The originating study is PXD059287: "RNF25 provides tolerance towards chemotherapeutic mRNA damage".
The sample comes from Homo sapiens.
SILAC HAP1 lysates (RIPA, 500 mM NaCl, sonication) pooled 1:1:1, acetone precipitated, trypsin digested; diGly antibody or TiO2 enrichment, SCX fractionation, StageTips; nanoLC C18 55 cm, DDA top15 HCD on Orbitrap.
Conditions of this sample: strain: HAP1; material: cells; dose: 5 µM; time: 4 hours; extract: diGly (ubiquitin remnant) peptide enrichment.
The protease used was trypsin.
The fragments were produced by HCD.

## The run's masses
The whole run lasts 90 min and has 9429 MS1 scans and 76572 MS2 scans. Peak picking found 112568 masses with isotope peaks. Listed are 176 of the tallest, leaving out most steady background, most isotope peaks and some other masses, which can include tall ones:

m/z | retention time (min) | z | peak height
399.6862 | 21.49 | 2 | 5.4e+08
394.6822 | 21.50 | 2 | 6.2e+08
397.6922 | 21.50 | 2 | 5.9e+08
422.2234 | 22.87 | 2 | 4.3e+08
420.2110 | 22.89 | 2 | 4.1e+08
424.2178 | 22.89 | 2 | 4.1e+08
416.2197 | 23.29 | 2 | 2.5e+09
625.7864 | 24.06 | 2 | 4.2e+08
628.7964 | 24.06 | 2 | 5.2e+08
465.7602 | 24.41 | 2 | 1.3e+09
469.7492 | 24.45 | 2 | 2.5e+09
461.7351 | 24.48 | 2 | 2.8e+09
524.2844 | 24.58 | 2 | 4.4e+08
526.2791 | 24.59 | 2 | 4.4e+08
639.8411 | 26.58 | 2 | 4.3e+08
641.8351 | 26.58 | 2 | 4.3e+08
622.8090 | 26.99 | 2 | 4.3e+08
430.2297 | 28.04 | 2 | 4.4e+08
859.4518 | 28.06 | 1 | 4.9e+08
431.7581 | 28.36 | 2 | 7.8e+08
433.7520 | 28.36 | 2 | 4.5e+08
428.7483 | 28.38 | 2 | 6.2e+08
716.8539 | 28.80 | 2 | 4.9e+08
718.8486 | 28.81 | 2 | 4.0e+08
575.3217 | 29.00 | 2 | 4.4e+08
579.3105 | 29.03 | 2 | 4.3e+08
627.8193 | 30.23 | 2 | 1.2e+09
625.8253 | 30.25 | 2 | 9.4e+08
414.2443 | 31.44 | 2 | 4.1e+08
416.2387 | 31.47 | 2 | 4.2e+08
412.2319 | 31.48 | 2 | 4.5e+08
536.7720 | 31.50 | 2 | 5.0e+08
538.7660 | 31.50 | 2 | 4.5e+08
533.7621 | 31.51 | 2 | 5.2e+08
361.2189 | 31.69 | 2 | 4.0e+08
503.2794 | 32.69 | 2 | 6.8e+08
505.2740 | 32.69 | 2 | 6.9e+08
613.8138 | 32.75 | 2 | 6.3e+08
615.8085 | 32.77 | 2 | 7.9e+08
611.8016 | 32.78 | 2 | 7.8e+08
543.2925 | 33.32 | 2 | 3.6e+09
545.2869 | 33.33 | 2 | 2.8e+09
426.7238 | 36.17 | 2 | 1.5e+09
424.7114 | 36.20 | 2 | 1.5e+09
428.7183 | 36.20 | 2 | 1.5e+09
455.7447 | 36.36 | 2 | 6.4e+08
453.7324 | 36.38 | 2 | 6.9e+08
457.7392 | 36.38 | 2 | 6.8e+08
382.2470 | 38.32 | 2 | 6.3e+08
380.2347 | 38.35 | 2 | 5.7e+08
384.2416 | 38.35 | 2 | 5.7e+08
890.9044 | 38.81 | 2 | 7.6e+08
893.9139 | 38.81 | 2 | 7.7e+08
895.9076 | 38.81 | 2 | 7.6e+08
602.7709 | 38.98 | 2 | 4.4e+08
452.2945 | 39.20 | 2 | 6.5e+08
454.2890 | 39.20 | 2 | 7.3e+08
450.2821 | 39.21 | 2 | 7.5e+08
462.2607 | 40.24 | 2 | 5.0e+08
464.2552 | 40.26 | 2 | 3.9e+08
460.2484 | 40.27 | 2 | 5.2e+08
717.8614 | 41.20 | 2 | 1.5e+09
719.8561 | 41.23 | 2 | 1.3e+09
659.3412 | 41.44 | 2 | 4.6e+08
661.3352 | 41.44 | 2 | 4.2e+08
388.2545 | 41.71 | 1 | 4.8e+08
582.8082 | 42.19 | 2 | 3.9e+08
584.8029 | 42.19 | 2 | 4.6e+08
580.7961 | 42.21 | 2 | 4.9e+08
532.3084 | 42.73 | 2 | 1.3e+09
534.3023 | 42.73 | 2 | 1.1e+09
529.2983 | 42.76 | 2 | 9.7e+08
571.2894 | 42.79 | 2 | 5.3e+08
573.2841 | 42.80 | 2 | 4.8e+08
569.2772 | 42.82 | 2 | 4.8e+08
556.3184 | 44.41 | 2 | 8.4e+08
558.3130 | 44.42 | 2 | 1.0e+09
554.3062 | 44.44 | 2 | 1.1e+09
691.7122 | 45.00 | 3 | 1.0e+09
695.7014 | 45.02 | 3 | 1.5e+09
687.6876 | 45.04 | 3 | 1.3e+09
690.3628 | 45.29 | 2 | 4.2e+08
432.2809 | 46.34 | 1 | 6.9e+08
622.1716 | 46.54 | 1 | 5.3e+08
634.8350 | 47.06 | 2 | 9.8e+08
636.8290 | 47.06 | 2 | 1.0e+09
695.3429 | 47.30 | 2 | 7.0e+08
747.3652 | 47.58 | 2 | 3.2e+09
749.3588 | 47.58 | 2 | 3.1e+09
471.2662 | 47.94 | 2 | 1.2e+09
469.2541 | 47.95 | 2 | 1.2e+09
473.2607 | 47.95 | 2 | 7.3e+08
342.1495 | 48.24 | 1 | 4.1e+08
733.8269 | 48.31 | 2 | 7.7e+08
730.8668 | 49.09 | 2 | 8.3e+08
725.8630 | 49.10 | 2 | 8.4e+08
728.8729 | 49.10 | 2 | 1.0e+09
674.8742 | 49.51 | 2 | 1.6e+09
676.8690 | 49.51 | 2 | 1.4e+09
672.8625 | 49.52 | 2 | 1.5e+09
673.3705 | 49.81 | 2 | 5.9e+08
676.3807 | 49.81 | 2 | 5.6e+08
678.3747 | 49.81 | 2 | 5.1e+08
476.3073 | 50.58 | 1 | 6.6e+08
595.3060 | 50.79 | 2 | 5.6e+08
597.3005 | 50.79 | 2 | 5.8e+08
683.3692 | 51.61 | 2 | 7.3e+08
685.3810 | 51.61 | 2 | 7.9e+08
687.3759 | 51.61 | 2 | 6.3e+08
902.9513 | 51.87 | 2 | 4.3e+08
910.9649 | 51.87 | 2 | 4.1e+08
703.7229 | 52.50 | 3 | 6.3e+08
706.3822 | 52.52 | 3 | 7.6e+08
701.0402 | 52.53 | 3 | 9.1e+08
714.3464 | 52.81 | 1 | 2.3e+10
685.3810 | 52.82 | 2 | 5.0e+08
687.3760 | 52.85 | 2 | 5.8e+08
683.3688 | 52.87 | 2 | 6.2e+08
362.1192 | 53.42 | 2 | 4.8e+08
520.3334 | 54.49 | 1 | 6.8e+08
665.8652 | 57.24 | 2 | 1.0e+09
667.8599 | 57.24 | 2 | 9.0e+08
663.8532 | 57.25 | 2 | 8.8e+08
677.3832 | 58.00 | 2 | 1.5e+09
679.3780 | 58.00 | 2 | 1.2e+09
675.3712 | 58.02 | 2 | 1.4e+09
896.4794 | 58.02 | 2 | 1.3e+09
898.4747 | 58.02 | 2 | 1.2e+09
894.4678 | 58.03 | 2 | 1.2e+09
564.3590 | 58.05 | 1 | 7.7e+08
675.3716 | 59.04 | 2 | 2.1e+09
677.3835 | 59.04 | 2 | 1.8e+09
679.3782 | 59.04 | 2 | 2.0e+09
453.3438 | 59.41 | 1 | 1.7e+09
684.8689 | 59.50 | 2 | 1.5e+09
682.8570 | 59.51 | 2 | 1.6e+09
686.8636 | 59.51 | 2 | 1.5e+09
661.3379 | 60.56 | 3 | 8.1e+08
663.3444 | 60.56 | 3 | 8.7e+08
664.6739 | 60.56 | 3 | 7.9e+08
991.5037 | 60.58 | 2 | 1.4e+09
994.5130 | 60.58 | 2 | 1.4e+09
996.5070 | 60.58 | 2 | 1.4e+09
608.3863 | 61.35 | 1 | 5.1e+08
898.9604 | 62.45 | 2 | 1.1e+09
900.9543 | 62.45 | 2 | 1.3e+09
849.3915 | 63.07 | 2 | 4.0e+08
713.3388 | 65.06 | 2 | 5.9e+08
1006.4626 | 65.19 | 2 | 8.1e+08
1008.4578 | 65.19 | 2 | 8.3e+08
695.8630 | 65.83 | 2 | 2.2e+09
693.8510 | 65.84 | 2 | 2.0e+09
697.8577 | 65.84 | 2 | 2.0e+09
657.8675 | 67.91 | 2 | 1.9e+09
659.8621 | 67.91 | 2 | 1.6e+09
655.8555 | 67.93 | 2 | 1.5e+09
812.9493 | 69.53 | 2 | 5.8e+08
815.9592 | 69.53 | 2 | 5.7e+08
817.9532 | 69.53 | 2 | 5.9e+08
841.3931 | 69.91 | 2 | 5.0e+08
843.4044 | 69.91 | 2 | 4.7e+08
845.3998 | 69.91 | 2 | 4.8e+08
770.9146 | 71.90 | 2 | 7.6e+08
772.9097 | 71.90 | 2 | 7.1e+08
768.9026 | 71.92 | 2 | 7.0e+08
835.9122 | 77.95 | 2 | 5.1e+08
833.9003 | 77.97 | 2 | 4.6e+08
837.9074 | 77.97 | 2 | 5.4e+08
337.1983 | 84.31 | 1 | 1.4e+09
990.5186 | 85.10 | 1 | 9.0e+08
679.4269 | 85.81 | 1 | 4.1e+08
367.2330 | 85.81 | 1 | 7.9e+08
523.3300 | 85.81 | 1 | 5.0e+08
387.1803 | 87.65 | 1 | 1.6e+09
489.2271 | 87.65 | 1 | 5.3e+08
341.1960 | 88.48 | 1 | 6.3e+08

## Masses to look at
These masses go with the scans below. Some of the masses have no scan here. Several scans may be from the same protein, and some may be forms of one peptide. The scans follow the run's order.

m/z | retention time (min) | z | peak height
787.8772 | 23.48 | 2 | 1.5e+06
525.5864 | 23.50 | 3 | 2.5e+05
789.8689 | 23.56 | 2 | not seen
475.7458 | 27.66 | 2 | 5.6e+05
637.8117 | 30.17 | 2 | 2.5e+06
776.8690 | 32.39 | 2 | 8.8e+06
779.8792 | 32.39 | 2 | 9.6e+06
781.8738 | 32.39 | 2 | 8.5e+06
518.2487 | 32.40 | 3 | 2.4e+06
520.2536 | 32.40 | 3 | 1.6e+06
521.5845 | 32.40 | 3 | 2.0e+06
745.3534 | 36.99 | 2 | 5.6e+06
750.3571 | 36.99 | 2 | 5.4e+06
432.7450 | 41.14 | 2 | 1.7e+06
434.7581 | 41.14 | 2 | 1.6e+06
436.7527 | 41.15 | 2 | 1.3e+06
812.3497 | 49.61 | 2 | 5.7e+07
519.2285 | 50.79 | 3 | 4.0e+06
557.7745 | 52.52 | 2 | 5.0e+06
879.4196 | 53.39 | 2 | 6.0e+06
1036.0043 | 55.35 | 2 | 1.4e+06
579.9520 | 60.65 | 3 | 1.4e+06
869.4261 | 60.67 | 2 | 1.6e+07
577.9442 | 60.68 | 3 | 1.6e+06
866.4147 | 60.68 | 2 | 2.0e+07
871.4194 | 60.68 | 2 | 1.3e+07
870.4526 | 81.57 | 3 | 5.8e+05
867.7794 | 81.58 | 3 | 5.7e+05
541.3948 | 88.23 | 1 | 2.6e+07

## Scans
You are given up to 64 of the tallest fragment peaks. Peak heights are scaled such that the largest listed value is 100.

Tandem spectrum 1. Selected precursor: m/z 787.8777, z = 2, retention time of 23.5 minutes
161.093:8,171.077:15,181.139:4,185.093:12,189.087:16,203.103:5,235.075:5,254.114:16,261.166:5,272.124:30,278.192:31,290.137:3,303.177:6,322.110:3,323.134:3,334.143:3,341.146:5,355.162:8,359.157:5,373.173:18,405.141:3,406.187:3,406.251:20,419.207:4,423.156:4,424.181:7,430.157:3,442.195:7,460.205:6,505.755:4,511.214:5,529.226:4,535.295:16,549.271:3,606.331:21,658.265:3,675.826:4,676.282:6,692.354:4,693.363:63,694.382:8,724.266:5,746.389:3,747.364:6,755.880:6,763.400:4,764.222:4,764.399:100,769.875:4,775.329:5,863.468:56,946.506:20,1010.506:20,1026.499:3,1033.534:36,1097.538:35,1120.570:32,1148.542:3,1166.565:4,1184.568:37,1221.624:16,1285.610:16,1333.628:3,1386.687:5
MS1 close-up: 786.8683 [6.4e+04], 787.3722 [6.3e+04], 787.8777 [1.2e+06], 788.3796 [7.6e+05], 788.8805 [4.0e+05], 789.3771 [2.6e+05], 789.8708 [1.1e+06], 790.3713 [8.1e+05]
Ranked matches:
  TSTTSSM[Oxidation]VASAEQPR[Label:13C(6)]	very high, 99%
Protein: Protein phosphatase inhibitor 2 family member B (PPP1R2B, Q6NXS1) (or a close relative)
Peak labels: 181.139 y1 +R[Label:13C(6)], 278.192 y2 +P, 406.251 y3 +Q, 535.295 y4 +E, 606.331 y5 +A, 693.363 y6 +S, 764.399 y7 +A, 863.468 y8 +V, 1010.506 y9 +M[Oxidation], 505.755 y9^2, 1097.538 y10 +S, 549.271 y10^2, 1184.568 y11 +S, 1285.610 y12 +T, 189.087 b2 +TS, 290.137 b3 +T, 261.166 y2-NH3, 746.389 y7-H2O, 946.506 y9-CH4SO, 1033.534 y10-CH4SO, 1120.570 y11-CH4SO, 1166.565 y11-H2O, 1221.624 y12-CH4SO, 171.077 b2-H2O, 272.124 b3-H2O, 373.173 b4-H2O, 460.205 b5-H2O, 161.093 a2, 755.880 prec-CH4SO^2, 185.093 internal-TT-H2O, 203.103 internal-TT, 235.075 internal-SM[Oxidation], 322.110 internal-SSM[Oxidation], 334.143 internal-SM[Oxidation]V, 355.162 internal-EQP, 359.157 internal-ASAE, 423.156 internal-TSSM[Oxidation]

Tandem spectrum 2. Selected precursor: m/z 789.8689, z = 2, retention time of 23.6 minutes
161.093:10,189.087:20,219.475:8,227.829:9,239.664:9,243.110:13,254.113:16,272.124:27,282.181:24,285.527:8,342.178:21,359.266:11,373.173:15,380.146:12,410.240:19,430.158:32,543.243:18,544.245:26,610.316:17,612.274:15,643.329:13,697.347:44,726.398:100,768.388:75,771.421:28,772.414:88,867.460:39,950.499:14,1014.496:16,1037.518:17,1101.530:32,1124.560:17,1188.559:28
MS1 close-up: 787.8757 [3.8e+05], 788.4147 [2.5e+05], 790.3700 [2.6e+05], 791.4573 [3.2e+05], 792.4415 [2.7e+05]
Relative to scan 1, the neutral mass is about 3.98 Da heavier. The peaks in common include that scan's b2. Shifted by that mass: that scan's y2 to 282.181, y3 to 410.240, y5 to 610.316, y6 to 697.347, y7 to 768.388.
Ranked matches:
  TSTTSSM[Oxidation]VASAEQPR[Label:13C(6)15N(4)]	very high, 99%
Protein: Protein phosphatase inhibitor 2 family member B (PPP1R2B, Q6NXS1) (or a close relative)
Peak labels: 282.181 y2 +PR[Label:13C(6)15N(4)], 410.240 y3 +Q, 610.316 y5 +AE, 697.347 y6 +S, 768.388 y7 +A, 867.460 y8 +V, 1014.496 y9 +M[Oxidation], 1101.530 y10 +S, 1188.559 y11 +S, 189.087 b2 +TS, 950.499 y9-CH4SO, 1124.560 y11-CH4SO, 272.124 b3-H2O, 373.173 b4-H2O, 161.093 a2

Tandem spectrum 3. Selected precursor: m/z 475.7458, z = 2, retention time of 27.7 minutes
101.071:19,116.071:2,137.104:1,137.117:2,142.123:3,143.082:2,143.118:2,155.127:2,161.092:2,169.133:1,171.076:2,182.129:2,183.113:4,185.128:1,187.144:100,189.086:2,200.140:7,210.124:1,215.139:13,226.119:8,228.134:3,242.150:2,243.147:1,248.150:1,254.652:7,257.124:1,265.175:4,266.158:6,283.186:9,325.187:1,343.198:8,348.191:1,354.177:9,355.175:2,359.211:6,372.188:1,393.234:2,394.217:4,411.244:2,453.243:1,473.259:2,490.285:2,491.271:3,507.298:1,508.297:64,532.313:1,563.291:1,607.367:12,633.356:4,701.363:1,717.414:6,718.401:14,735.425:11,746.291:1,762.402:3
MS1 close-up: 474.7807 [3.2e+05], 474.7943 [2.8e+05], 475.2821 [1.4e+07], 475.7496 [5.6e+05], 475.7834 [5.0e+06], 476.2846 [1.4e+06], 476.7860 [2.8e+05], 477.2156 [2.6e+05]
Ranked matches:
  STETALYR[Label:13C(6)15N(4)]	moderate, 75%
Protein: Peptidyl-prolyl cis-trans isomerase FKBP8 (FKBP8, Q14318), if the peptide is right
Peak labels: 185.128 y1 +R[Label:13C(6)15N(4)], 348.191 y2 +Y, 532.313 y4 +AL, 633.356 y5 +T, 762.402 y6 +E, 189.086 b2 +ST, 171.076 b2-H2O, 161.092 a2

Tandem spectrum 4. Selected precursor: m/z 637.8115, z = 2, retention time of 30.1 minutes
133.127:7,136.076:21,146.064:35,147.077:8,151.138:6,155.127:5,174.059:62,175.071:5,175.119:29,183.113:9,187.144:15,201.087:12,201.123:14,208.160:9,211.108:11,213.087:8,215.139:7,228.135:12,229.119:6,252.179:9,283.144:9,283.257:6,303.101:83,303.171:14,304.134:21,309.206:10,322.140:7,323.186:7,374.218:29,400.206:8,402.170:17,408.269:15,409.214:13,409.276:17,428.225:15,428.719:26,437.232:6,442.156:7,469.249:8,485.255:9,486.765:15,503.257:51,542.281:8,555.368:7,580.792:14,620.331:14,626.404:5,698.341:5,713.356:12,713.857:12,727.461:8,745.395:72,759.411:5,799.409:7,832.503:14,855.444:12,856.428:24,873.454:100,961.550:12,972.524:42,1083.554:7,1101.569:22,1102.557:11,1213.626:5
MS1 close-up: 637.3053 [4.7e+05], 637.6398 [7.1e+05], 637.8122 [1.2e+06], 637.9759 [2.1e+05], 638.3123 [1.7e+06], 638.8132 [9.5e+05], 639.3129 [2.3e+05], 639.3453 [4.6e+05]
Ranked matches:
  [Acetyl]-MEVQK[GG]EAQR	very high, 99%
Protein: Immediate early response gene 2 protein (IER2, Q9BTL4)
Peak labels: 175.119 y1 +R, 374.218 y3 +AQ, 503.257 y4 +E, 745.395 y5 +K[GG], 873.454 y6 +Q, 437.232 y6^2, 972.524 y7 +V, 486.765 y7^2, 1101.569 y8 +E, 174.059 b1 +[Acetyl]-M, 303.101 b2 +E, 402.170 b3 +V, 855.444 y6-H2O, 856.428 y6-NH3, 428.225 y6-H2O^2, 428.719 y6-NH3^2, 1083.554 y8-H2O, 542.281 y8-H2O^2, 146.064 a1, 201.087 internal-EA, 201.123 internal-EV-CO, 211.108 internal-EV-H2O, 228.135 internal-VQ, 229.119 internal-EV

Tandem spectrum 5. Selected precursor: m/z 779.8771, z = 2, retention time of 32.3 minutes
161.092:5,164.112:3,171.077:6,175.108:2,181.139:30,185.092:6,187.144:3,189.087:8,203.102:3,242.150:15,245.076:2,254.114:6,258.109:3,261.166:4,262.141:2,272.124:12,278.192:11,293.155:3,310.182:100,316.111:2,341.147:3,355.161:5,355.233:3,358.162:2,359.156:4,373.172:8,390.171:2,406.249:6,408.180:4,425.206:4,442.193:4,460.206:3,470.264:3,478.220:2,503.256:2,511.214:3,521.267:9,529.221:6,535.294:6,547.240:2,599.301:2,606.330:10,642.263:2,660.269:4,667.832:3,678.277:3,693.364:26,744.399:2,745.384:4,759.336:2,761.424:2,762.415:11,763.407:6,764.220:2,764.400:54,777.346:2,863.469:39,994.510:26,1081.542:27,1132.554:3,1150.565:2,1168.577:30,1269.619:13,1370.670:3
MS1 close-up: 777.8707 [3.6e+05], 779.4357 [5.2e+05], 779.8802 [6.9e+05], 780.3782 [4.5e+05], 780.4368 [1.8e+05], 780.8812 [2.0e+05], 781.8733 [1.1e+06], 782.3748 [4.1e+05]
Against scan 1, this peptide measures about 16.00 Da lighter. Shared peaks include that scan's y1, y2, y3, y4, y5, y6, y7 and y8. Moved by the same mass: scan 1's y9 to 994.510, y10 to 1081.542, y11 to 1168.577, y12 to 1269.619.
Ranked matches:
  TSTTSSMVASAEQPR[Label:13C(6)]	very high, 99%
Protein: Protein phosphatase inhibitor 2 family member B (PPP1R2B, Q6NXS1) (or a close relative)
Peak labels: 181.139 y1 +R[Label:13C(6)], 278.192 y2 +P, 406.249 y3 +Q, 535.294 y4 +E, 606.330 y5 +A, 693.364 y6 +S, 764.400 y7 +A, 863.469 y8 +V, 994.510 y9 +M, 1081.542 y10 +S, 1168.577 y11 +S, 1269.619 y12 +T, 1370.670 y13 +T, 189.087 b2 +TS, 478.220 b5 +TTS, 164.112 y1-NH3, 261.166 y2-NH3, 1150.565 y11-H2O, 171.077 b2-H2O, 272.124 b3-H2O, 373.172 b4-H2O, 460.206 b5-H2O, 547.240 b6-H2O, 678.277 b7-H2O, 777.346 b8-H2O, 161.092 a2, 262.141 a3, 175.108 internal-TT-CO, 185.092 internal-TT-H2O, 203.102 internal-TT, 258.109 internal-EQ, 355.161 internal-EQP, 359.156 internal-ASAE

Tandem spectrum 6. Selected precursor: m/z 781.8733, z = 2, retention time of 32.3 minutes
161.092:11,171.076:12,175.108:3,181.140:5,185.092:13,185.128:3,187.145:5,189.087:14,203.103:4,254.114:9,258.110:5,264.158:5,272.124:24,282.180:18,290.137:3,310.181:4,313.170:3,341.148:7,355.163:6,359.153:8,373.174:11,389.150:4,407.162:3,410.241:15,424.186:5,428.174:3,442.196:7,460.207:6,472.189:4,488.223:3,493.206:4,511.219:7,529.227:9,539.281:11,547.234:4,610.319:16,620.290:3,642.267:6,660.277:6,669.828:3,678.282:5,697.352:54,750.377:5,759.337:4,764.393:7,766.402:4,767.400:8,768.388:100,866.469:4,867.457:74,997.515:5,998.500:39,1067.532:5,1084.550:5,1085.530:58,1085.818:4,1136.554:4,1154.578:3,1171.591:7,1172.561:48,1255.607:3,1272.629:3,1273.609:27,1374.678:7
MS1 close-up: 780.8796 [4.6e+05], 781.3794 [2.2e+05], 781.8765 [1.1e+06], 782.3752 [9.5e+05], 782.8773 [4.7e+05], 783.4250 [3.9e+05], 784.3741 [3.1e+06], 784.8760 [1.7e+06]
Compared with scan 2, the neutral mass is about 15.99 Da lighter. Recurring here: that scan's b2, y2, y3, y5, y6, y7 and y8. Shifted by that mass: scan 2's y9 to 998.500, y10 to 1085.530, y11 to 1172.561.
Ranked matches:
  TSTTSSMVASAEQPR[Label:13C(6)15N(4)]	very high, 99%
Protein: Protein phosphatase inhibitor 2 family member B (PPP1R2B, Q6NXS1) (or a close relative)
Peak labels: 185.128 y1 +R[Label:13C(6)15N(4)], 282.180 y2 +P, 410.241 y3 +Q, 539.281 y4 +E, 610.319 y5 +A, 697.352 y6 +S, 768.388 y7 +A, 867.457 y8 +V, 998.500 y9 +M, 1085.530 y10 +S, 1172.561 y11 +S, 1273.609 y12 +T, 189.087 b2 +TS, 290.137 b3 +T, 750.377 y7-H2O, 1255.607 y12-H2O, 171.076 b2-H2O, 272.124 b3-H2O, 373.174 b4-H2O, 460.207 b5-H2O, 547.234 b6-H2O, 678.282 b7-H2O, 161.092 a2, 175.108 internal-TT-CO, 185.092 internal-TT-H2O, 203.103 internal-TT, 258.110 internal-EQ, 355.163 internal-EQP, 407.162 internal-TSSM

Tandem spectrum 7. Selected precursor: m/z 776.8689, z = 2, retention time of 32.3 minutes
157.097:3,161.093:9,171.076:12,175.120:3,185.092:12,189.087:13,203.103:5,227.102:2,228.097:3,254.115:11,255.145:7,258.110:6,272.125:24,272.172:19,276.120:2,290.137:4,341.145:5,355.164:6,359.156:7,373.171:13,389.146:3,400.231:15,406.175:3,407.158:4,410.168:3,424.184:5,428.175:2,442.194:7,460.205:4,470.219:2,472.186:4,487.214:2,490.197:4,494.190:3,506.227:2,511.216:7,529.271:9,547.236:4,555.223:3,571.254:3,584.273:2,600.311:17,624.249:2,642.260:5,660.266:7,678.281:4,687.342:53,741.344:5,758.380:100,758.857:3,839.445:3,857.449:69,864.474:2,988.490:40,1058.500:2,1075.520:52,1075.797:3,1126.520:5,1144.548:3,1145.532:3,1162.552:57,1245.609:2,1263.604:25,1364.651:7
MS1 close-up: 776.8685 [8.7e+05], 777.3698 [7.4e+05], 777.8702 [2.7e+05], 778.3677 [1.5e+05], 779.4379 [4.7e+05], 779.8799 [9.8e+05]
Compared with scan 5, this peptide measures about 6.02 Da lighter. Recurring here: that scan's b2. Shifted by that mass: scan 5's y1 to 175.120, y2 to 272.172, y3 to 400.231, y4 to 529.271, y5 to 600.311.
Ranked matches:
  TSTTSSMVASAEQPR	very high, 99%
Protein: Protein phosphatase inhibitor 2 family member B (PPP1R2B, Q6NXS1) (or a close relative)
Peak labels: 175.120 y1 +R, 272.172 y2 +P, 400.231 y3 +Q, 529.271 y4 +E, 600.311 y5 +A, 687.342 y6 +S, 758.380 y7 +A, 857.449 y8 +V, 988.490 y9 +M, 1075.520 y10 +S, 1162.552 y11 +S, 1263.604 y12 +T, 1364.651 y13 +T, 189.087 b2 +TS, 290.137 b3 +T, 255.145 y2-NH3, 839.445 y8-H2O, 1058.500 y10-NH3, 1144.548 y11-H2O, 1145.532 y11-NH3, 171.076 b2-H2O, 272.125 b3-H2O, 373.171 b4-H2O, 460.205 b5-H2O, 547.236 b6-H2O, 678.281 b7-H2O, 161.093 a2, 185.092 internal-TT-H2O, 203.103 internal-TT, 258.110 internal-EQ, 276.120 internal-TSS, 355.164 internal-EQP, 359.156 internal-ASAE, 407.158 internal-TSSM

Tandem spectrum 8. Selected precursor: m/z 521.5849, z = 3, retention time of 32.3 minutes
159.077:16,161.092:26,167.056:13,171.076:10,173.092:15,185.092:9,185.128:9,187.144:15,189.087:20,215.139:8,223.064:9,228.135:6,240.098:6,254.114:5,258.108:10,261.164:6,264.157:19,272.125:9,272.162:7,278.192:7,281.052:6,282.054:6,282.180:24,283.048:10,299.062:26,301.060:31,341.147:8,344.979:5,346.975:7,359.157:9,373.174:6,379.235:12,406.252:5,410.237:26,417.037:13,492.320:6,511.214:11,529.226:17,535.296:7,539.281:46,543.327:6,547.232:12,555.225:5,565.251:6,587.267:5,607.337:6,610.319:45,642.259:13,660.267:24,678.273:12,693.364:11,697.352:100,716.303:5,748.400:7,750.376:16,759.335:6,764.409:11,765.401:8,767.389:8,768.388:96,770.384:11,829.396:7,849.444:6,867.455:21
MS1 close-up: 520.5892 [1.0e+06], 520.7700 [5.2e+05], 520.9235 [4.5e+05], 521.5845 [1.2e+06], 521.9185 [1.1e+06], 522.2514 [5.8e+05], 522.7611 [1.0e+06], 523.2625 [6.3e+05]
The same neutral mass as scan 6, in a different charge state and at about the same time. Shared peaks include scan 6's y1, y2, y3, y4, y5, y6, y7 and y8.
Ranked matches:
  TSTTSSMVASAEQPR[Label:13C(6)15N(4)]	very high, 99%
Protein: Protein phosphatase inhibitor 2 family member B (PPP1R2B, Q6NXS1) (or a close relative)
Peak labels: 185.128 y1 +R[Label:13C(6)15N(4)], 282.180 y2 +P, 410.237 y3 +Q, 539.281 y4 +E, 610.319 y5 +A, 697.352 y6 +S, 768.388 y7 +A, 867.455 y8 +V, 189.087 b2 +TS, 565.251 b6, 750.376 y7-H2O, 849.444 y8-H2O, 171.076 b2-H2O, 272.125 b3-H2O, 373.174 b4-H2O, 547.232 b6-H2O, 678.273 b7-H2O, 161.092 a2, 159.077 internal-AS, 240.098 internal-EQ-H2O, 258.108 internal-EQ, 359.157 internal-ASAE

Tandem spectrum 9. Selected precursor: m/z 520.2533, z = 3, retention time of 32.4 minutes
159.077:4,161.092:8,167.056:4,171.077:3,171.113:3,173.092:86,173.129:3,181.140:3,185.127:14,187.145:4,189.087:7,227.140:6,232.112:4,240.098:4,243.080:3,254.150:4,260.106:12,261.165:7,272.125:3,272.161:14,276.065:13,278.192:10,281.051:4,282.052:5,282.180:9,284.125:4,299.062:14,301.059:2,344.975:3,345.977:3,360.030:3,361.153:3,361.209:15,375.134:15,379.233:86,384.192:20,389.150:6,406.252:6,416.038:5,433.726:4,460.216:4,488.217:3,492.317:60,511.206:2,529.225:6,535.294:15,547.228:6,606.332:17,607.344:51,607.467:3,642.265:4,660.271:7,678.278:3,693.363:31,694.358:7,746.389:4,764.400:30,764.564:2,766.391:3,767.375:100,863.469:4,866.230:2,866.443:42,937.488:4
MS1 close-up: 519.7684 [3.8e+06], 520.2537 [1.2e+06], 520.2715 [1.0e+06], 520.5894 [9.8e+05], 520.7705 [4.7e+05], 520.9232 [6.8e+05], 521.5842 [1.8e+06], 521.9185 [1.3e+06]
Same neutral mass as scan 5, in a different charge state and at about the same time. The peaks in common include scan 5's y1, y2, y3, y4, y5, y6, y7 and y8.
Ranked matches:
  TSTTSSMVASAEQPR[Label:13C(6)]	very high, 99%
Protein: Protein phosphatase inhibitor 2 family member B (PPP1R2B, Q6NXS1) (or a close relative)
Peak labels: 181.140 y1 +R[Label:13C(6)], 278.192 y2 +P, 406.252 y3 +Q, 535.294 y4 +E, 606.332 y5 +A, 693.363 y6 +S, 764.400 y7 +A, 863.469 y8 +V, 189.087 b2 +TS, 261.165 y2-NH3, 746.389 y7-H2O, 171.077 b2-H2O, 272.125 b3-H2O, 678.278 b7-H2O, 161.092 a2

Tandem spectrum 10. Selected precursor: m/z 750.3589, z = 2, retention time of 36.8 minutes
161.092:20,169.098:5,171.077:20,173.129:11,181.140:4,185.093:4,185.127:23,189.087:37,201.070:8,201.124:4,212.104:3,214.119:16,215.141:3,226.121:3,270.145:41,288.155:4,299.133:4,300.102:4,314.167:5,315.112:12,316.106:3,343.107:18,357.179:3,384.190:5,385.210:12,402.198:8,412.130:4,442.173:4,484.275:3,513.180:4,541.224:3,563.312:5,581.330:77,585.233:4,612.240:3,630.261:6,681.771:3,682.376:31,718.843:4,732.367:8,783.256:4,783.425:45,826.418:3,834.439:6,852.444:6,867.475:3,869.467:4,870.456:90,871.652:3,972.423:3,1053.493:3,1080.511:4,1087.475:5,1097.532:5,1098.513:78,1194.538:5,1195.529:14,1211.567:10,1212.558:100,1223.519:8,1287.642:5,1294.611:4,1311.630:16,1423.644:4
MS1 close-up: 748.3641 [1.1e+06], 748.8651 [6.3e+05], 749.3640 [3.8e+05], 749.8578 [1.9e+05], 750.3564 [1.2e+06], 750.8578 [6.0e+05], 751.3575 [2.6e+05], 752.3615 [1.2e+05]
Ranked matches:
  STVNC[+125.0477]STTPVAER[+10.0083]	high, 90%
Protein: Nuclear pore complex protein Nup88 (NUP88, Q99567)
Peak labels: 185.127 y1 +R[+10.0083], 314.167 y2 +E, 385.210 y3 +A, 484.275 y4 +V, 581.330 y5 +P, 682.376 y6 +T, 783.425 y7 +T, 870.456 y8 +S, 1098.513 y9 +C[+125.0477], 1212.558 y10 +N, 1311.630 y11 +V, 189.087 b2 +ST, 288.155 b3 +V, 402.198 b4 +N, 630.261 b5 +C[+125.0477], 852.444 y8-H2O, 1080.511 y9-H2O, 1194.538 y10-H2O, 1195.529 y10-NH3, 171.077 b2-H2O, 270.145 b3-H2O, 384.190 b4-H2O, 612.240 b5-H2O, 161.092 a2, 173.129 internal-TV-CO, 201.124 internal-TV, 214.119 internal-VN, 315.112 internal-NC[+125.0477]-CO, 343.107 internal-NC[+125.0477], 442.173 internal-VNC[+125.0477]

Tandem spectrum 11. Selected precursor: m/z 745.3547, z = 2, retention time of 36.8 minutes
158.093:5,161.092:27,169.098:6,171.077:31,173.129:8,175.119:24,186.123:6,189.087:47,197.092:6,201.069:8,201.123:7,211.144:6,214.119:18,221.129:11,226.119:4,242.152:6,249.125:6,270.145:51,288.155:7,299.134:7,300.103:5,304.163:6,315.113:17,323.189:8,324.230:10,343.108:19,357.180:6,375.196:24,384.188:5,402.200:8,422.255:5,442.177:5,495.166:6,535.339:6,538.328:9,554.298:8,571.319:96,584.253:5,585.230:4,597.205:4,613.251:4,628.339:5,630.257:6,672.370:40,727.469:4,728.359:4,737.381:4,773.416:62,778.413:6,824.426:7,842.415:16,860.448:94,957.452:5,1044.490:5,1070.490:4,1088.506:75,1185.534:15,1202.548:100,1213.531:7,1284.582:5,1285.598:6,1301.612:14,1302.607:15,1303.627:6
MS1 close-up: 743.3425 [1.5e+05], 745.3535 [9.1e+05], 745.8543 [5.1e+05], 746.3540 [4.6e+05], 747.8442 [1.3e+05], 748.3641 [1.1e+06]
Against scan 10, the neutral mass is about 10.01 Da lighter. Shared peaks include that scan's b2, b3, b4 and b5. Moved by the same mass: scan 10's y1 to 175.119, y2 to 304.163, y3 to 375.196, y5 to 571.319, y6 to 672.370.
Ranked matches:
  STVNC[+125.0477]STTPVAER	high, 90%
Protein: Nuclear pore complex protein Nup88 (NUP88, Q99567)
Peak labels: 175.119 y1 +R, 304.163 y2 +E, 375.196 y3 +A, 571.319 y5 +PV, 672.370 y6 +T, 773.416 y7 +T, 860.448 y8 +S, 1088.506 y9 +C[+125.0477], 1202.548 y10 +N, 1301.612 y11 +V, 189.087 b2 +ST, 288.155 b3 +V, 402.200 b4 +N, 630.257 b5 +C[+125.0477], 158.093 y1-NH3, 554.298 y5-NH3, 1070.490 y9-H2O, 1284.582 y11-NH3, 171.077 b2-H2O, 270.145 b3-H2O, 384.188 b4-H2O, 161.092 a2, 173.129 internal-TV-CO, 186.123 internal-VN-CO, 201.123 internal-TV, 214.119 internal-VN, 315.113 internal-NC[+125.0477]-CO, 343.108 internal-NC[+125.0477], 442.177 internal-VNC[+125.0477], 1302.607 y11 iso1

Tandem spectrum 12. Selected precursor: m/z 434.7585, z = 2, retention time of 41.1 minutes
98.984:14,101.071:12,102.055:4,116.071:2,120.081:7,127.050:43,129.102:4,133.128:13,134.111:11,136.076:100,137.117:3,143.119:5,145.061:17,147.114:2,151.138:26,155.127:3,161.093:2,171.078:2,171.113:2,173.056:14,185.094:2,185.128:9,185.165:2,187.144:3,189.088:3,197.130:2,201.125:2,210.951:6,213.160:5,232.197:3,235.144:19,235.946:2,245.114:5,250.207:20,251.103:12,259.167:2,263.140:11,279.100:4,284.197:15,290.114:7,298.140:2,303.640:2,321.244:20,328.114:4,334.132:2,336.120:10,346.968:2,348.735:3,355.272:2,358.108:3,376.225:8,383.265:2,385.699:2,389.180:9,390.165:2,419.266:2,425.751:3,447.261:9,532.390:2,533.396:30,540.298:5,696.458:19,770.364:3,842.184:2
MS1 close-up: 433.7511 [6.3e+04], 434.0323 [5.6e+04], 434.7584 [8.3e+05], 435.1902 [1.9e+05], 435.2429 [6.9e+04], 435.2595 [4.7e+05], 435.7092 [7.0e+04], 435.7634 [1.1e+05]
Ranked matches:
  GDYVLAVK[Label:2H(4)]	very high, 98%
Protein: Filamin-B (FLNB, O75369)
Peak labels: 151.138 y1 +K[Label:2H(4)], 250.207 y2 +V, 321.244 y3 +A, 533.396 y5 +VL, 696.458 y6 +Y, 348.735 y6^2, 173.056 b2 +GD, 336.120 b3 +Y, 133.128 y1-H2O, 134.111 y1-NH3, 232.197 y2-H2O, 145.061 a2, 425.751 prec-H2O^2, 143.119 internal-AV-CO, 171.113 internal-AV, 185.128 internal-LA, 185.165 internal-VL-CO, 213.160 internal-VL, 235.144 internal-YV-CO, 251.103 internal-DY-CO, 263.140 internal-YV, 279.100 internal-DY, 284.197 internal-VLA, 376.225 internal-YVL, 383.265 internal-VLAV, 447.261 internal-YVLA, 136.076 imm(Y)

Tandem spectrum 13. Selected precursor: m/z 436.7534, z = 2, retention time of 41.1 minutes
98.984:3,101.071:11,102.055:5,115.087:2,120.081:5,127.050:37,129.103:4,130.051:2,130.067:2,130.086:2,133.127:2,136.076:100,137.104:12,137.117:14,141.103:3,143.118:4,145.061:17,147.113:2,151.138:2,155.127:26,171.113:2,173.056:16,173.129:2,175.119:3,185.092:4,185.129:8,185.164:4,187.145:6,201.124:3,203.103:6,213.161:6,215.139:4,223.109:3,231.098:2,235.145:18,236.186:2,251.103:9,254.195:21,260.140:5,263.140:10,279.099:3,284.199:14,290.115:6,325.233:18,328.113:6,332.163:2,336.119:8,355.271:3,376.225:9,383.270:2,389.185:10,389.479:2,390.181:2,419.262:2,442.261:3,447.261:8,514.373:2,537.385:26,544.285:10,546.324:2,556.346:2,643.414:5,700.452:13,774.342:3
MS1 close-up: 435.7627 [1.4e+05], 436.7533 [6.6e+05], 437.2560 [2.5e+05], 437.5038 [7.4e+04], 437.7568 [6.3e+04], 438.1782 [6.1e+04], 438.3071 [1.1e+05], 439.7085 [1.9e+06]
Against scan 12, this peptide measures about 3.99 Da heavier. Shared peaks include that scan's b2 and b3. Shifted by that mass: that scan's y1 to 155.127, y2 to 254.195, y3 to 325.233, y5 to 537.385, y6 to 700.452.
Ranked matches:
  GDYVLAVK[Label:13C(6)15N(2)]	very high, 98%
Protein: Filamin-B (FLNB, O75369)
Peak labels: 155.127 y1 +K[Label:13C(6)15N(2)], 254.195 y2 +V, 325.233 y3 +A, 537.385 y5 +VL, 700.452 y6 +Y, 173.056 b2 +GD, 336.119 b3 +Y, 137.117 y1-H2O, 236.186 y2-H2O, 145.061 a2, 143.118 internal-AV-CO, 171.113 internal-AV, 185.129 internal-LA, 185.164 internal-VL-CO, 213.161 internal-VL, 235.145 internal-YV-CO, 251.103 internal-DY-CO, 263.140 internal-YV, 279.099 internal-DY, 284.199 internal-VLA, 376.225 internal-YVL, 447.261 internal-YVLA, 136.076 imm(Y)

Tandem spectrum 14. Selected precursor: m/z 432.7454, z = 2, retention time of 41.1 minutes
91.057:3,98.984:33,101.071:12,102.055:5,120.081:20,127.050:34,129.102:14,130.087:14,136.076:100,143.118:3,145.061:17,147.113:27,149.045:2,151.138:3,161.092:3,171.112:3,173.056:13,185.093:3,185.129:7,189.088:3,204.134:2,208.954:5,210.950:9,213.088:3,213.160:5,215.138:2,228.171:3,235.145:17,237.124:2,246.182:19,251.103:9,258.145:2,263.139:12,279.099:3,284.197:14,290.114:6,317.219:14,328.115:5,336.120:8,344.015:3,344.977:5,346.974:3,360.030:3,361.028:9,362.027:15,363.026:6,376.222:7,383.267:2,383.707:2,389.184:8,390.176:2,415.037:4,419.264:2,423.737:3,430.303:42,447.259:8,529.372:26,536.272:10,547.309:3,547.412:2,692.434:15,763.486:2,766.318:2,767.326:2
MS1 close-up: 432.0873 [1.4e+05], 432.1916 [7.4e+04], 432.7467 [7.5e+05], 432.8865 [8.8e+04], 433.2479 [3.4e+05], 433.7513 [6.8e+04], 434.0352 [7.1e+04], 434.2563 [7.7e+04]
Against scan 12, the neutral mass is about 4.03 Da lighter. Recurring here: scan 12's b2 and b3. Moved by the same mass: scan 12's y1 to 147.113, y2 to 246.182, y3 to 317.219, y5 to 529.372, y6 to 692.434.
Ranked matches:
  GDYVLAVK	very high, 99%
Protein: Filamin-B (FLNB, O75369)
Peak labels: 147.113 y1 +K, 246.182 y2 +V, 317.219 y3 +A, 430.303 y4 +L, 529.372 y5 +V, 692.434 y6 +Y, 173.056 b2 +GD, 336.120 b3 +Y, 129.102 y1-H2O, 130.087 y1-NH3, 228.171 y2-H2O, 145.061 a2, 423.737 prec-H2O^2, 143.118 internal-AV-CO, 171.112 internal-AV, 185.129 internal-LA, 213.160 internal-VL, 235.145 internal-YV-CO, 251.103 internal-DY-CO, 263.139 internal-YV, 279.099 internal-DY, 284.197 internal-VLA, 376.222 internal-YVL, 383.267 internal-VLAV, 447.259 internal-YVLA, 136.076 imm(Y)

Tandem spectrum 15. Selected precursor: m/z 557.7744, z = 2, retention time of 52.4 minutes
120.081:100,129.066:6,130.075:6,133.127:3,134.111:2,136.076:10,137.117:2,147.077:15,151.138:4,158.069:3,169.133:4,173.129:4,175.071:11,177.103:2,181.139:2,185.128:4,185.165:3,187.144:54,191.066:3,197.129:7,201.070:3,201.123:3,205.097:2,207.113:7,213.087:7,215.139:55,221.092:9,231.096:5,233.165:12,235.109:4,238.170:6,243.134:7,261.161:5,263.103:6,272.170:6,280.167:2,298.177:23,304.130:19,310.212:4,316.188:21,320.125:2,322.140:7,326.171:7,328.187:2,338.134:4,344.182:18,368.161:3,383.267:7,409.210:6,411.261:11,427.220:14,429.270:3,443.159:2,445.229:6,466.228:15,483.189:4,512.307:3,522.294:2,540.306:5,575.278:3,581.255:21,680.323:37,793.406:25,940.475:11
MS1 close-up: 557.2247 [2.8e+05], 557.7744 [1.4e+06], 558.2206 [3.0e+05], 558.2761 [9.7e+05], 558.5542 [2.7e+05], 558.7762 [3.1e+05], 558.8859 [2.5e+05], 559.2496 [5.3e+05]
Ranked matches:
  SSFLVDC[+125.0477]SK[+4.0251]	high, 90%
Protein: Filamin-B (FLNB, O75369)
Peak labels: 151.138 y1 +K[+4.0251], 238.170 y2 +S, 466.228 y3 +C[+125.0477], 581.255 y4 +D, 680.323 y5 +V, 793.406 y6 +L, 940.475 y7 +F, 175.071 b2 +SS, 322.140 b3 +F, 133.127 y1-H2O, 134.111 y1-NH3, 304.130 b3-H2O, 147.077 a2, 207.113 internal-SF-CO, 233.165 internal-FL-CO, 235.109 internal-SF, 261.161 internal-FL, 328.187 internal-LVD, 443.159 internal-VDC[+125.0477], 120.081 imm(F)

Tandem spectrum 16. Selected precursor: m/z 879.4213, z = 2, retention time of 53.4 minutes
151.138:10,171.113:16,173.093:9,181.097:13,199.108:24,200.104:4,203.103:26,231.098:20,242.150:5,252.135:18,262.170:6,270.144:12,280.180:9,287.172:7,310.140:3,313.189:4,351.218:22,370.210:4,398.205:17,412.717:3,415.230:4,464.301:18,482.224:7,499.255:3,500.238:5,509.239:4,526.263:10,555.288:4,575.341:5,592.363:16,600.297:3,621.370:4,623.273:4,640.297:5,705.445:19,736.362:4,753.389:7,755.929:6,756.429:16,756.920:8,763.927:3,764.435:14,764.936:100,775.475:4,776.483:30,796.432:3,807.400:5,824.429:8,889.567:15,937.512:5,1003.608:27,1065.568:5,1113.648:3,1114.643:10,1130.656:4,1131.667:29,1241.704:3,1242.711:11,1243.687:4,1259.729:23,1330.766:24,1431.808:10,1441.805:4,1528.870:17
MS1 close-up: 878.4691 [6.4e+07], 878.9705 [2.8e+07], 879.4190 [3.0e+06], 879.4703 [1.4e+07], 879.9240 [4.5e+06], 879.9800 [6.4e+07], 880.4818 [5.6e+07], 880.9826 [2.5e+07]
Ranked matches:
  TAVDGPDLEM[Oxidation]LTGQER[Label:13C(6)15N(4)]	low, 40%
Protein: Peptidyl-prolyl cis-trans isomerase FKBP8 (FKBP8, Q14318), if the peptide is right
Peak labels: 499.255 y4, 600.297 y5 +T, 173.093 b2 +TA, 482.224 y4-NH3

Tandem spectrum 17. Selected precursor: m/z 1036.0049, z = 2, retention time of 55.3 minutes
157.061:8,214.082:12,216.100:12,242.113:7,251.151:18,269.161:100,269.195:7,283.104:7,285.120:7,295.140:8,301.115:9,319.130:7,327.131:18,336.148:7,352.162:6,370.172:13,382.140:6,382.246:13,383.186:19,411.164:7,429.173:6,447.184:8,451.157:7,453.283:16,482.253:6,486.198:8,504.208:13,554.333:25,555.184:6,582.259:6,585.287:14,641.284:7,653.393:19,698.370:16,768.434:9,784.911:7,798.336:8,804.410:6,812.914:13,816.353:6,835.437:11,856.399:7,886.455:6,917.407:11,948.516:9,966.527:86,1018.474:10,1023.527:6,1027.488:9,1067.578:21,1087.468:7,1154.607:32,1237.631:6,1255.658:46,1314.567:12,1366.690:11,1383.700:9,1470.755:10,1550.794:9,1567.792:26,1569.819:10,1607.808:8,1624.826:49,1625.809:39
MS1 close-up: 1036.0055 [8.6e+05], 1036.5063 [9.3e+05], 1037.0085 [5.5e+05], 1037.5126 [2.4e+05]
Ranked matches:
  GSSSQGPSQTSTPTDVTAIHL	very high, 99%
Protein: G1/S-specific cyclin-D3 (CCND3, P30281)
Peak labels: 269.161 y2 +HL, 382.246 y3 +I, 453.283 y4 +A, 554.333 y5 +T, 653.393 y6 +V, 768.434 y7 +D, 966.527 y9 +PT, 1067.578 y10 +T, 1154.607 y11 +S, 1255.658 y12 +T, 1383.700 y13 +Q, 1470.755 y14 +S, 1567.792 y15 +P, 1624.826 y16 +G, 812.914 y16^2, 319.130 b4, 447.184 b5 +Q, 504.208 b6 +G, 816.353 b9 +PSQ, 917.407 b10 +T, 251.151 y2-H2O, 948.516 y9-H2O, 1237.631 y12-H2O, 1366.690 y13-NH3, 1550.794 y15-NH3, 1607.808 y16-NH3, 804.410 y16-NH3^2, 214.082 b3-H2O, 301.115 b4-H2O, 429.173 b5-H2O, 486.198 b6-H2O, 798.336 b9-H2O, 1087.468 b12-H2O, 1027.488 prec-NH3^2, 216.100 internal-SQ, 242.113 internal-GPS, 370.172 internal-SQGP, 585.287 internal-PTDVTA

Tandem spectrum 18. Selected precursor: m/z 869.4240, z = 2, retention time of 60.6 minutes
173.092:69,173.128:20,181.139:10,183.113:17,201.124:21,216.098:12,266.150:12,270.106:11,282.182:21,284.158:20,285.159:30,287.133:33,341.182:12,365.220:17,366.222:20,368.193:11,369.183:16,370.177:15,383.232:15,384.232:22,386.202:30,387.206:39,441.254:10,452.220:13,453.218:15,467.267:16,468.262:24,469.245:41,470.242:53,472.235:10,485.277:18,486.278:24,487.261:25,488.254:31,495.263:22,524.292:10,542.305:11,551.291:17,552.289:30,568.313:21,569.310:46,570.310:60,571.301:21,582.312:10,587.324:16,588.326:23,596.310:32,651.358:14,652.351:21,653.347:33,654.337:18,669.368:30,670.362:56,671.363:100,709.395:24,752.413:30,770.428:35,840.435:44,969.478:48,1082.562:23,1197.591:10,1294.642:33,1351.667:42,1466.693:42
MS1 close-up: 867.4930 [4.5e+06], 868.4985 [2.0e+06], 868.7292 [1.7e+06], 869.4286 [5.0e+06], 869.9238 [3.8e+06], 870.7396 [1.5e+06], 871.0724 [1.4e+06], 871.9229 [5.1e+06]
Ranked matches:
  TAVDGPDLEMLTGQER[Label:13C(6)]	very high, 99%
Protein: Peptidyl-prolyl cis-trans isomerase FKBP8 (FKBP8, Q14318)
Peak labels: 181.139 y1 +R[Label:13C(6)], 495.263 y4 +GQE, 596.310 y5 +T, 709.395 y6 +L, 840.435 y7 +M, 969.478 y8 +E, 1082.562 y9 +L, 1197.591 y10 +D, 1294.642 y11 +P, 1351.667 y12 +G, 1466.693 y13 +D, 173.092 b2 +TA, 287.133 internal-TGQ, 487.261 internal-LEML

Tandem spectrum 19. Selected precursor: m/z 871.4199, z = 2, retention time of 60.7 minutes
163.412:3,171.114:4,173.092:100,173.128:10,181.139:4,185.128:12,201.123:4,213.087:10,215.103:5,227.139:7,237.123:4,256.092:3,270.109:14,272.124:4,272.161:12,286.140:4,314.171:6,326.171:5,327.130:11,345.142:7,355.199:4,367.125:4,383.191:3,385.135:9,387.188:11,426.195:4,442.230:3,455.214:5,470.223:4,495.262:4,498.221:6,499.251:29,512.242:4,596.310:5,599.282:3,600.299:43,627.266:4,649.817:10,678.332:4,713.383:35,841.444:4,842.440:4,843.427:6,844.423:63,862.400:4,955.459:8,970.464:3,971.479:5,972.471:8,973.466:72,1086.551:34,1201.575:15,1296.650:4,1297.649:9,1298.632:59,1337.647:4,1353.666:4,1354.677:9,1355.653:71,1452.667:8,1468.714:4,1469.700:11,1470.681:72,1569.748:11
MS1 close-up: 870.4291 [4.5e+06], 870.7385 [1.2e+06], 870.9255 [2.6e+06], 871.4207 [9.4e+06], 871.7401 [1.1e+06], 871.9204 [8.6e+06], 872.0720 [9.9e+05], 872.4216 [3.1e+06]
Relative to scan 18, this peptide measures about 3.99 Da heavier. Shared peaks include scan 18's b2. Shifted by that mass: that scan's y1 to 185.128, y4 to 499.251, y5 to 600.299, y6 to 713.383, y7 to 844.423.
Ranked matches:
  TAVDGPDLEMLTGQER[Label:13C(6)15N(4)]	very high, 99%
Protein: Peptidyl-prolyl cis-trans isomerase FKBP8 (FKBP8, Q14318)
Peak labels: 185.128 y1 +R[Label:13C(6)15N(4)], 314.171 y2 +E, 442.230 y3 +Q, 499.251 y4 +G, 600.299 y5 +T, 713.383 y6 +L, 844.423 y7 +M, 973.466 y8 +E, 1086.551 y9 +L, 1201.575 y10 +D, 1298.632 y11 +P, 649.817 y11^2, 1355.653 y12 +G, 678.332 y12^2, 1470.681 y13 +D, 1569.748 y14 +V, 173.092 b2 +TA, 272.161 b3 +V, 387.188 b4 +D, 955.459 y8-H2O, 1337.647 y12-H2O, 1452.667 y13-H2O, 426.195 b5-H2O, 171.114 internal-AV, 213.087 internal-PD, 215.103 internal-VD, 270.109 internal-DGP, 272.124 internal-VDG, 286.140 internal-AVD, 326.171 internal-PDL, 383.191 internal-GPDL, 385.135 internal-DGPD, 455.214 internal-PDLE

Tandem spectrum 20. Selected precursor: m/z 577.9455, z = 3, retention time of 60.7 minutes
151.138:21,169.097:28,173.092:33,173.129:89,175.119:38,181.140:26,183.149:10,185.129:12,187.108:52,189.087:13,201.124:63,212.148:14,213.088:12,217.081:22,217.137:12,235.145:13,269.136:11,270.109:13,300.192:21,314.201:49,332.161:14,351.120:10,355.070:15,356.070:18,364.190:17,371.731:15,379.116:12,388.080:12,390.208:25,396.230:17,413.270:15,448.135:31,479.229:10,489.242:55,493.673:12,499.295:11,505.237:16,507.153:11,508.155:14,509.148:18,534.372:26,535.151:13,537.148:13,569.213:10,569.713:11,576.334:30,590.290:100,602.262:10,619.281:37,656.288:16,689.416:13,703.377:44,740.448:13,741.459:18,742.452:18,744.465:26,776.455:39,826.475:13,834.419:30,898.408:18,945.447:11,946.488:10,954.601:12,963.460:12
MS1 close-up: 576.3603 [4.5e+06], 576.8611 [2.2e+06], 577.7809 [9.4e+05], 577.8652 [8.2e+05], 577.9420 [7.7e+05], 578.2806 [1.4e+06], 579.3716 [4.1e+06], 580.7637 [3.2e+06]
Compared with scan 18, this peptide measures about 6.02 Da lighter. Recurring here: that scan's b2. Shifted by that mass: scan 18's y1 to 175.119, y4 to 489.242, y5 to 590.290, y6 to 703.377, y7 to 834.419.
Ranked matches:
  TAVDGPDLEMLTGQER	very high, 99%
Protein: Peptidyl-prolyl cis-trans isomerase FKBP8 (FKBP8, Q14318)
Peak labels: 175.119 y1 +R, 489.242 y4 +GQE, 590.290 y5 +T, 703.377 y6 +L, 834.419 y7 +M, 963.460 y8 +E, 173.092 b2 +TA, 656.288 b7, 898.408 b9 +LE, 945.447 y8-H2O, 270.109 internal-DGP

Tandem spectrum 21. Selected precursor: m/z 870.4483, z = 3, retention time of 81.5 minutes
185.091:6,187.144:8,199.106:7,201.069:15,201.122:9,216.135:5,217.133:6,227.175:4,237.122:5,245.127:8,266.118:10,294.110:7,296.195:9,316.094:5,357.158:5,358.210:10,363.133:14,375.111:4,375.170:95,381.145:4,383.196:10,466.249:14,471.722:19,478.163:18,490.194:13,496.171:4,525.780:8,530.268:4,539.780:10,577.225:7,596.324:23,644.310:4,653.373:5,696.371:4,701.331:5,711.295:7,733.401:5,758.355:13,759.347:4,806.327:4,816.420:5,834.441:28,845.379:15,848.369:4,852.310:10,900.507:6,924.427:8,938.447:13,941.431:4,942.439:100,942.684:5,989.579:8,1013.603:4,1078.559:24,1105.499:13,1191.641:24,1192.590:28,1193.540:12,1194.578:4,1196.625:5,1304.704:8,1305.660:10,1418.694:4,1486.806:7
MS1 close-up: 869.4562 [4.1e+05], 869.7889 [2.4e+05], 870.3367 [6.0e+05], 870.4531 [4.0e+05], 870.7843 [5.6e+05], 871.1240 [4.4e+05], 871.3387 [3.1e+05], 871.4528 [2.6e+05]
Ranked matches:
  TPPSPGSPLPFLLLSYPSGGGGSSGSGK[Label:13C(6)15N(2)]	high, 90%
Protein: Isoform 2 of Protein RUFY3 (RUFY3, Q7L099-2)
Peak labels: 530.268 y6, 644.310 y8 +GG, 701.331 y9 +G, 758.355 y10 +G, 845.379 y11 +S, 942.439 y12 +P, 471.722 y12^2, 1105.499 y13 +Y, 1418.694 y16 +LLS, 199.106 b2 +TP, 383.196 b4 +PS, 834.441 b9, 1078.559 b11 +PF, 1191.641 b12 +L, 1304.704 b13 +L, 924.427 y12-H2O, 816.420 b9-H2O, 1486.806 b15-H2O, 358.210 internal-LPF

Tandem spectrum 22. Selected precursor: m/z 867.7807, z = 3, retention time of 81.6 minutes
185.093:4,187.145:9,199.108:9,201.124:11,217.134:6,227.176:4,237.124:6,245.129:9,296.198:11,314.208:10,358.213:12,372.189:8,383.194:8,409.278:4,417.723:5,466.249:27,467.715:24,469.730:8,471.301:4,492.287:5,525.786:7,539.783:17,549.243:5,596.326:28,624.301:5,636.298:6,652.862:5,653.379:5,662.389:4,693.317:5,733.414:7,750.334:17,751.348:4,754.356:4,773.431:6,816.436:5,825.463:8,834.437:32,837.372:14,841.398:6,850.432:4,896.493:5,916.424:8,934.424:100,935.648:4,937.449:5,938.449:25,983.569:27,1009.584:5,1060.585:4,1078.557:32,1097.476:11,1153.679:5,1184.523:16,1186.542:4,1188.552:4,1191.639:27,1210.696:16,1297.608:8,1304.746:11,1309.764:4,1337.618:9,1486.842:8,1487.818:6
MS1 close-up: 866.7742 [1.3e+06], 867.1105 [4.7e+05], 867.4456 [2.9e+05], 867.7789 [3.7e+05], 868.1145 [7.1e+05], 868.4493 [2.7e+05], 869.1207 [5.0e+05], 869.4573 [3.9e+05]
Against scan 21, this peptide measures about 8.00 Da lighter. Recurring here: scan 21's b2, b4, b9, b11 and b12. Moved by the same mass, divided by the ion's charge: scan 21's y8 to 636.298, y9 to 693.317, y11 to 837.372, y12 to 934.424, y12^2 to 467.715.
Ranked matches:
  TPPSPGSPLPFLLLSYPSGGGGSSGSGK	very high, 98%
Protein: Isoform 2 of Protein RUFY3 (RUFY3, Q7L099-2)
Peak labels: 636.298 y8, 693.317 y9 +G, 750.334 y10 +G, 837.372 y11 +S, 934.424 y12 +P, 467.715 y12^2, 1097.476 y13 +Y, 549.243 y13^2, 1184.523 y14 +S, 1297.608 y15 +L, 199.108 b2 +TP, 383.194 b4 +PS, 624.301 b7 +PGS, 834.437 b9 +PL, 1078.557 b11 +PF, 1191.639 b12 +L, 1304.746 b13 +L, 916.424 y12-H2O, 816.436 b9-H2O, 1486.842 b15-H2O, 185.093 internal-PS, 201.124 internal-LS, 217.134 internal-PF-CO, 227.176 internal-LL, 245.129 internal-PF, 296.198 internal-LLS-H2O, 314.208 internal-LLS, 358.213 internal-LPF, 471.301 internal-LPFL

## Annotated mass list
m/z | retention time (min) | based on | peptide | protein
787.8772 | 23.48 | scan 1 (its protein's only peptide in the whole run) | TSTTSSM[Oxidation]VASAEQPR[Label:13C(6)] | PPP1R2B (or a close relative) (rests on one peptide)
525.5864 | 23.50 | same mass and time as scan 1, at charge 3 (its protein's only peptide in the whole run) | TSTTSSM[Oxidation]VASAEQPR[Label:13C(6)] | PPP1R2B (or a close relative) (rests on one peptide)
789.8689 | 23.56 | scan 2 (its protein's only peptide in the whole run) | TSTTSSM[Oxidation]VASAEQPR[Label:13C(6)15N(4)] | PPP1R2B (or a close relative) (rests on one peptide)
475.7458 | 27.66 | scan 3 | STETALYR[Label:13C(6)15N(4)] (uncertain) | FKBP8, if the peptide is right
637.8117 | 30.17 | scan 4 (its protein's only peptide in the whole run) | [Acetyl]-MEVQK[GG]EAQR | IER2 (rests on one peptide)
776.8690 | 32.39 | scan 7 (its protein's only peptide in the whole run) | TSTTSSMVASAEQPR | PPP1R2B (or a close relative) (rests on one peptide)
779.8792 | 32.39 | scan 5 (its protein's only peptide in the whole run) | TSTTSSMVASAEQPR[Label:13C(6)] | PPP1R2B (or a close relative) (rests on one peptide)
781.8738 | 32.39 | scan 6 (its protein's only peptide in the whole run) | TSTTSSMVASAEQPR[Label:13C(6)15N(4)] | PPP1R2B (or a close relative) (rests on one peptide)
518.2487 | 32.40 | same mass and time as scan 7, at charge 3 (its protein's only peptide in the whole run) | TSTTSSMVASAEQPR | PPP1R2B (or a close relative) (rests on one peptide)
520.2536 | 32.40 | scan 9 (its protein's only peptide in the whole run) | TSTTSSMVASAEQPR[Label:13C(6)] | PPP1R2B (or a close relative) (rests on one peptide)
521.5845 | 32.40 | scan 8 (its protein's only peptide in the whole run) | TSTTSSMVASAEQPR[Label:13C(6)15N(4)] | PPP1R2B (or a close relative) (rests on one peptide)
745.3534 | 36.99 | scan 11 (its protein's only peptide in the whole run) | STVNC[+125.0477]STTPVAER | NUP88 (rests on one peptide)
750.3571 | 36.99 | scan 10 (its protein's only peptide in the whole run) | STVNC[+125.0477]STTPVAER[+10.0083] | NUP88 (rests on one peptide)
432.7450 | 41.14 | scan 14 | GDYVLAVK | FLNB
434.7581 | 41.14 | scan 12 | GDYVLAVK[Label:2H(4)] | FLNB
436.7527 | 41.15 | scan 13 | GDYVLAVK[Label:13C(6)15N(2)] | FLNB
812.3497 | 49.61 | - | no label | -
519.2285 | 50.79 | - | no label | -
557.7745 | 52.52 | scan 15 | SSFLVDC[+125.0477]SK[+4.0251] | FLNB
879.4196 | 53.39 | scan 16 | TAVDGPDLEM[Oxidation]LTGQER[Label:13C(6)15N(4)] (only a guess) | FKBP8, if the peptide is right
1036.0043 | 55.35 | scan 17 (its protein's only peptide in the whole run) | GSSSQGPSQTSTPTDVTAIHL | CCND3 (rests on one peptide)
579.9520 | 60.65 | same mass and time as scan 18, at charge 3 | TAVDGPDLEMLTGQER[Label:13C(6)] | FKBP8
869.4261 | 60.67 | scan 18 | TAVDGPDLEMLTGQER[Label:13C(6)] | FKBP8
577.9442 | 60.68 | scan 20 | TAVDGPDLEMLTGQER | FKBP8
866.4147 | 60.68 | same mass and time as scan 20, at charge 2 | TAVDGPDLEMLTGQER | FKBP8
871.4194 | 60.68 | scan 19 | TAVDGPDLEMLTGQER[Label:13C(6)15N(4)] | FKBP8
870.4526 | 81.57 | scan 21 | TPPSPGSPLPFLLLSYPSGGGGSSGSGK[Label:13C(6)15N(2)] | RUFY3
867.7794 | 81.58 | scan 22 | TPPSPGSPLPFLLLSYPSGGGGSSGSGK | RUFY3
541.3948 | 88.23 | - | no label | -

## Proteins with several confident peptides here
- Scans 12, 13, 14 and 15: 2 peptides of Filamin-B (FLNB, O75369). These scans cover residues 2531-2539 and 2579-2586 of its 2602 residues.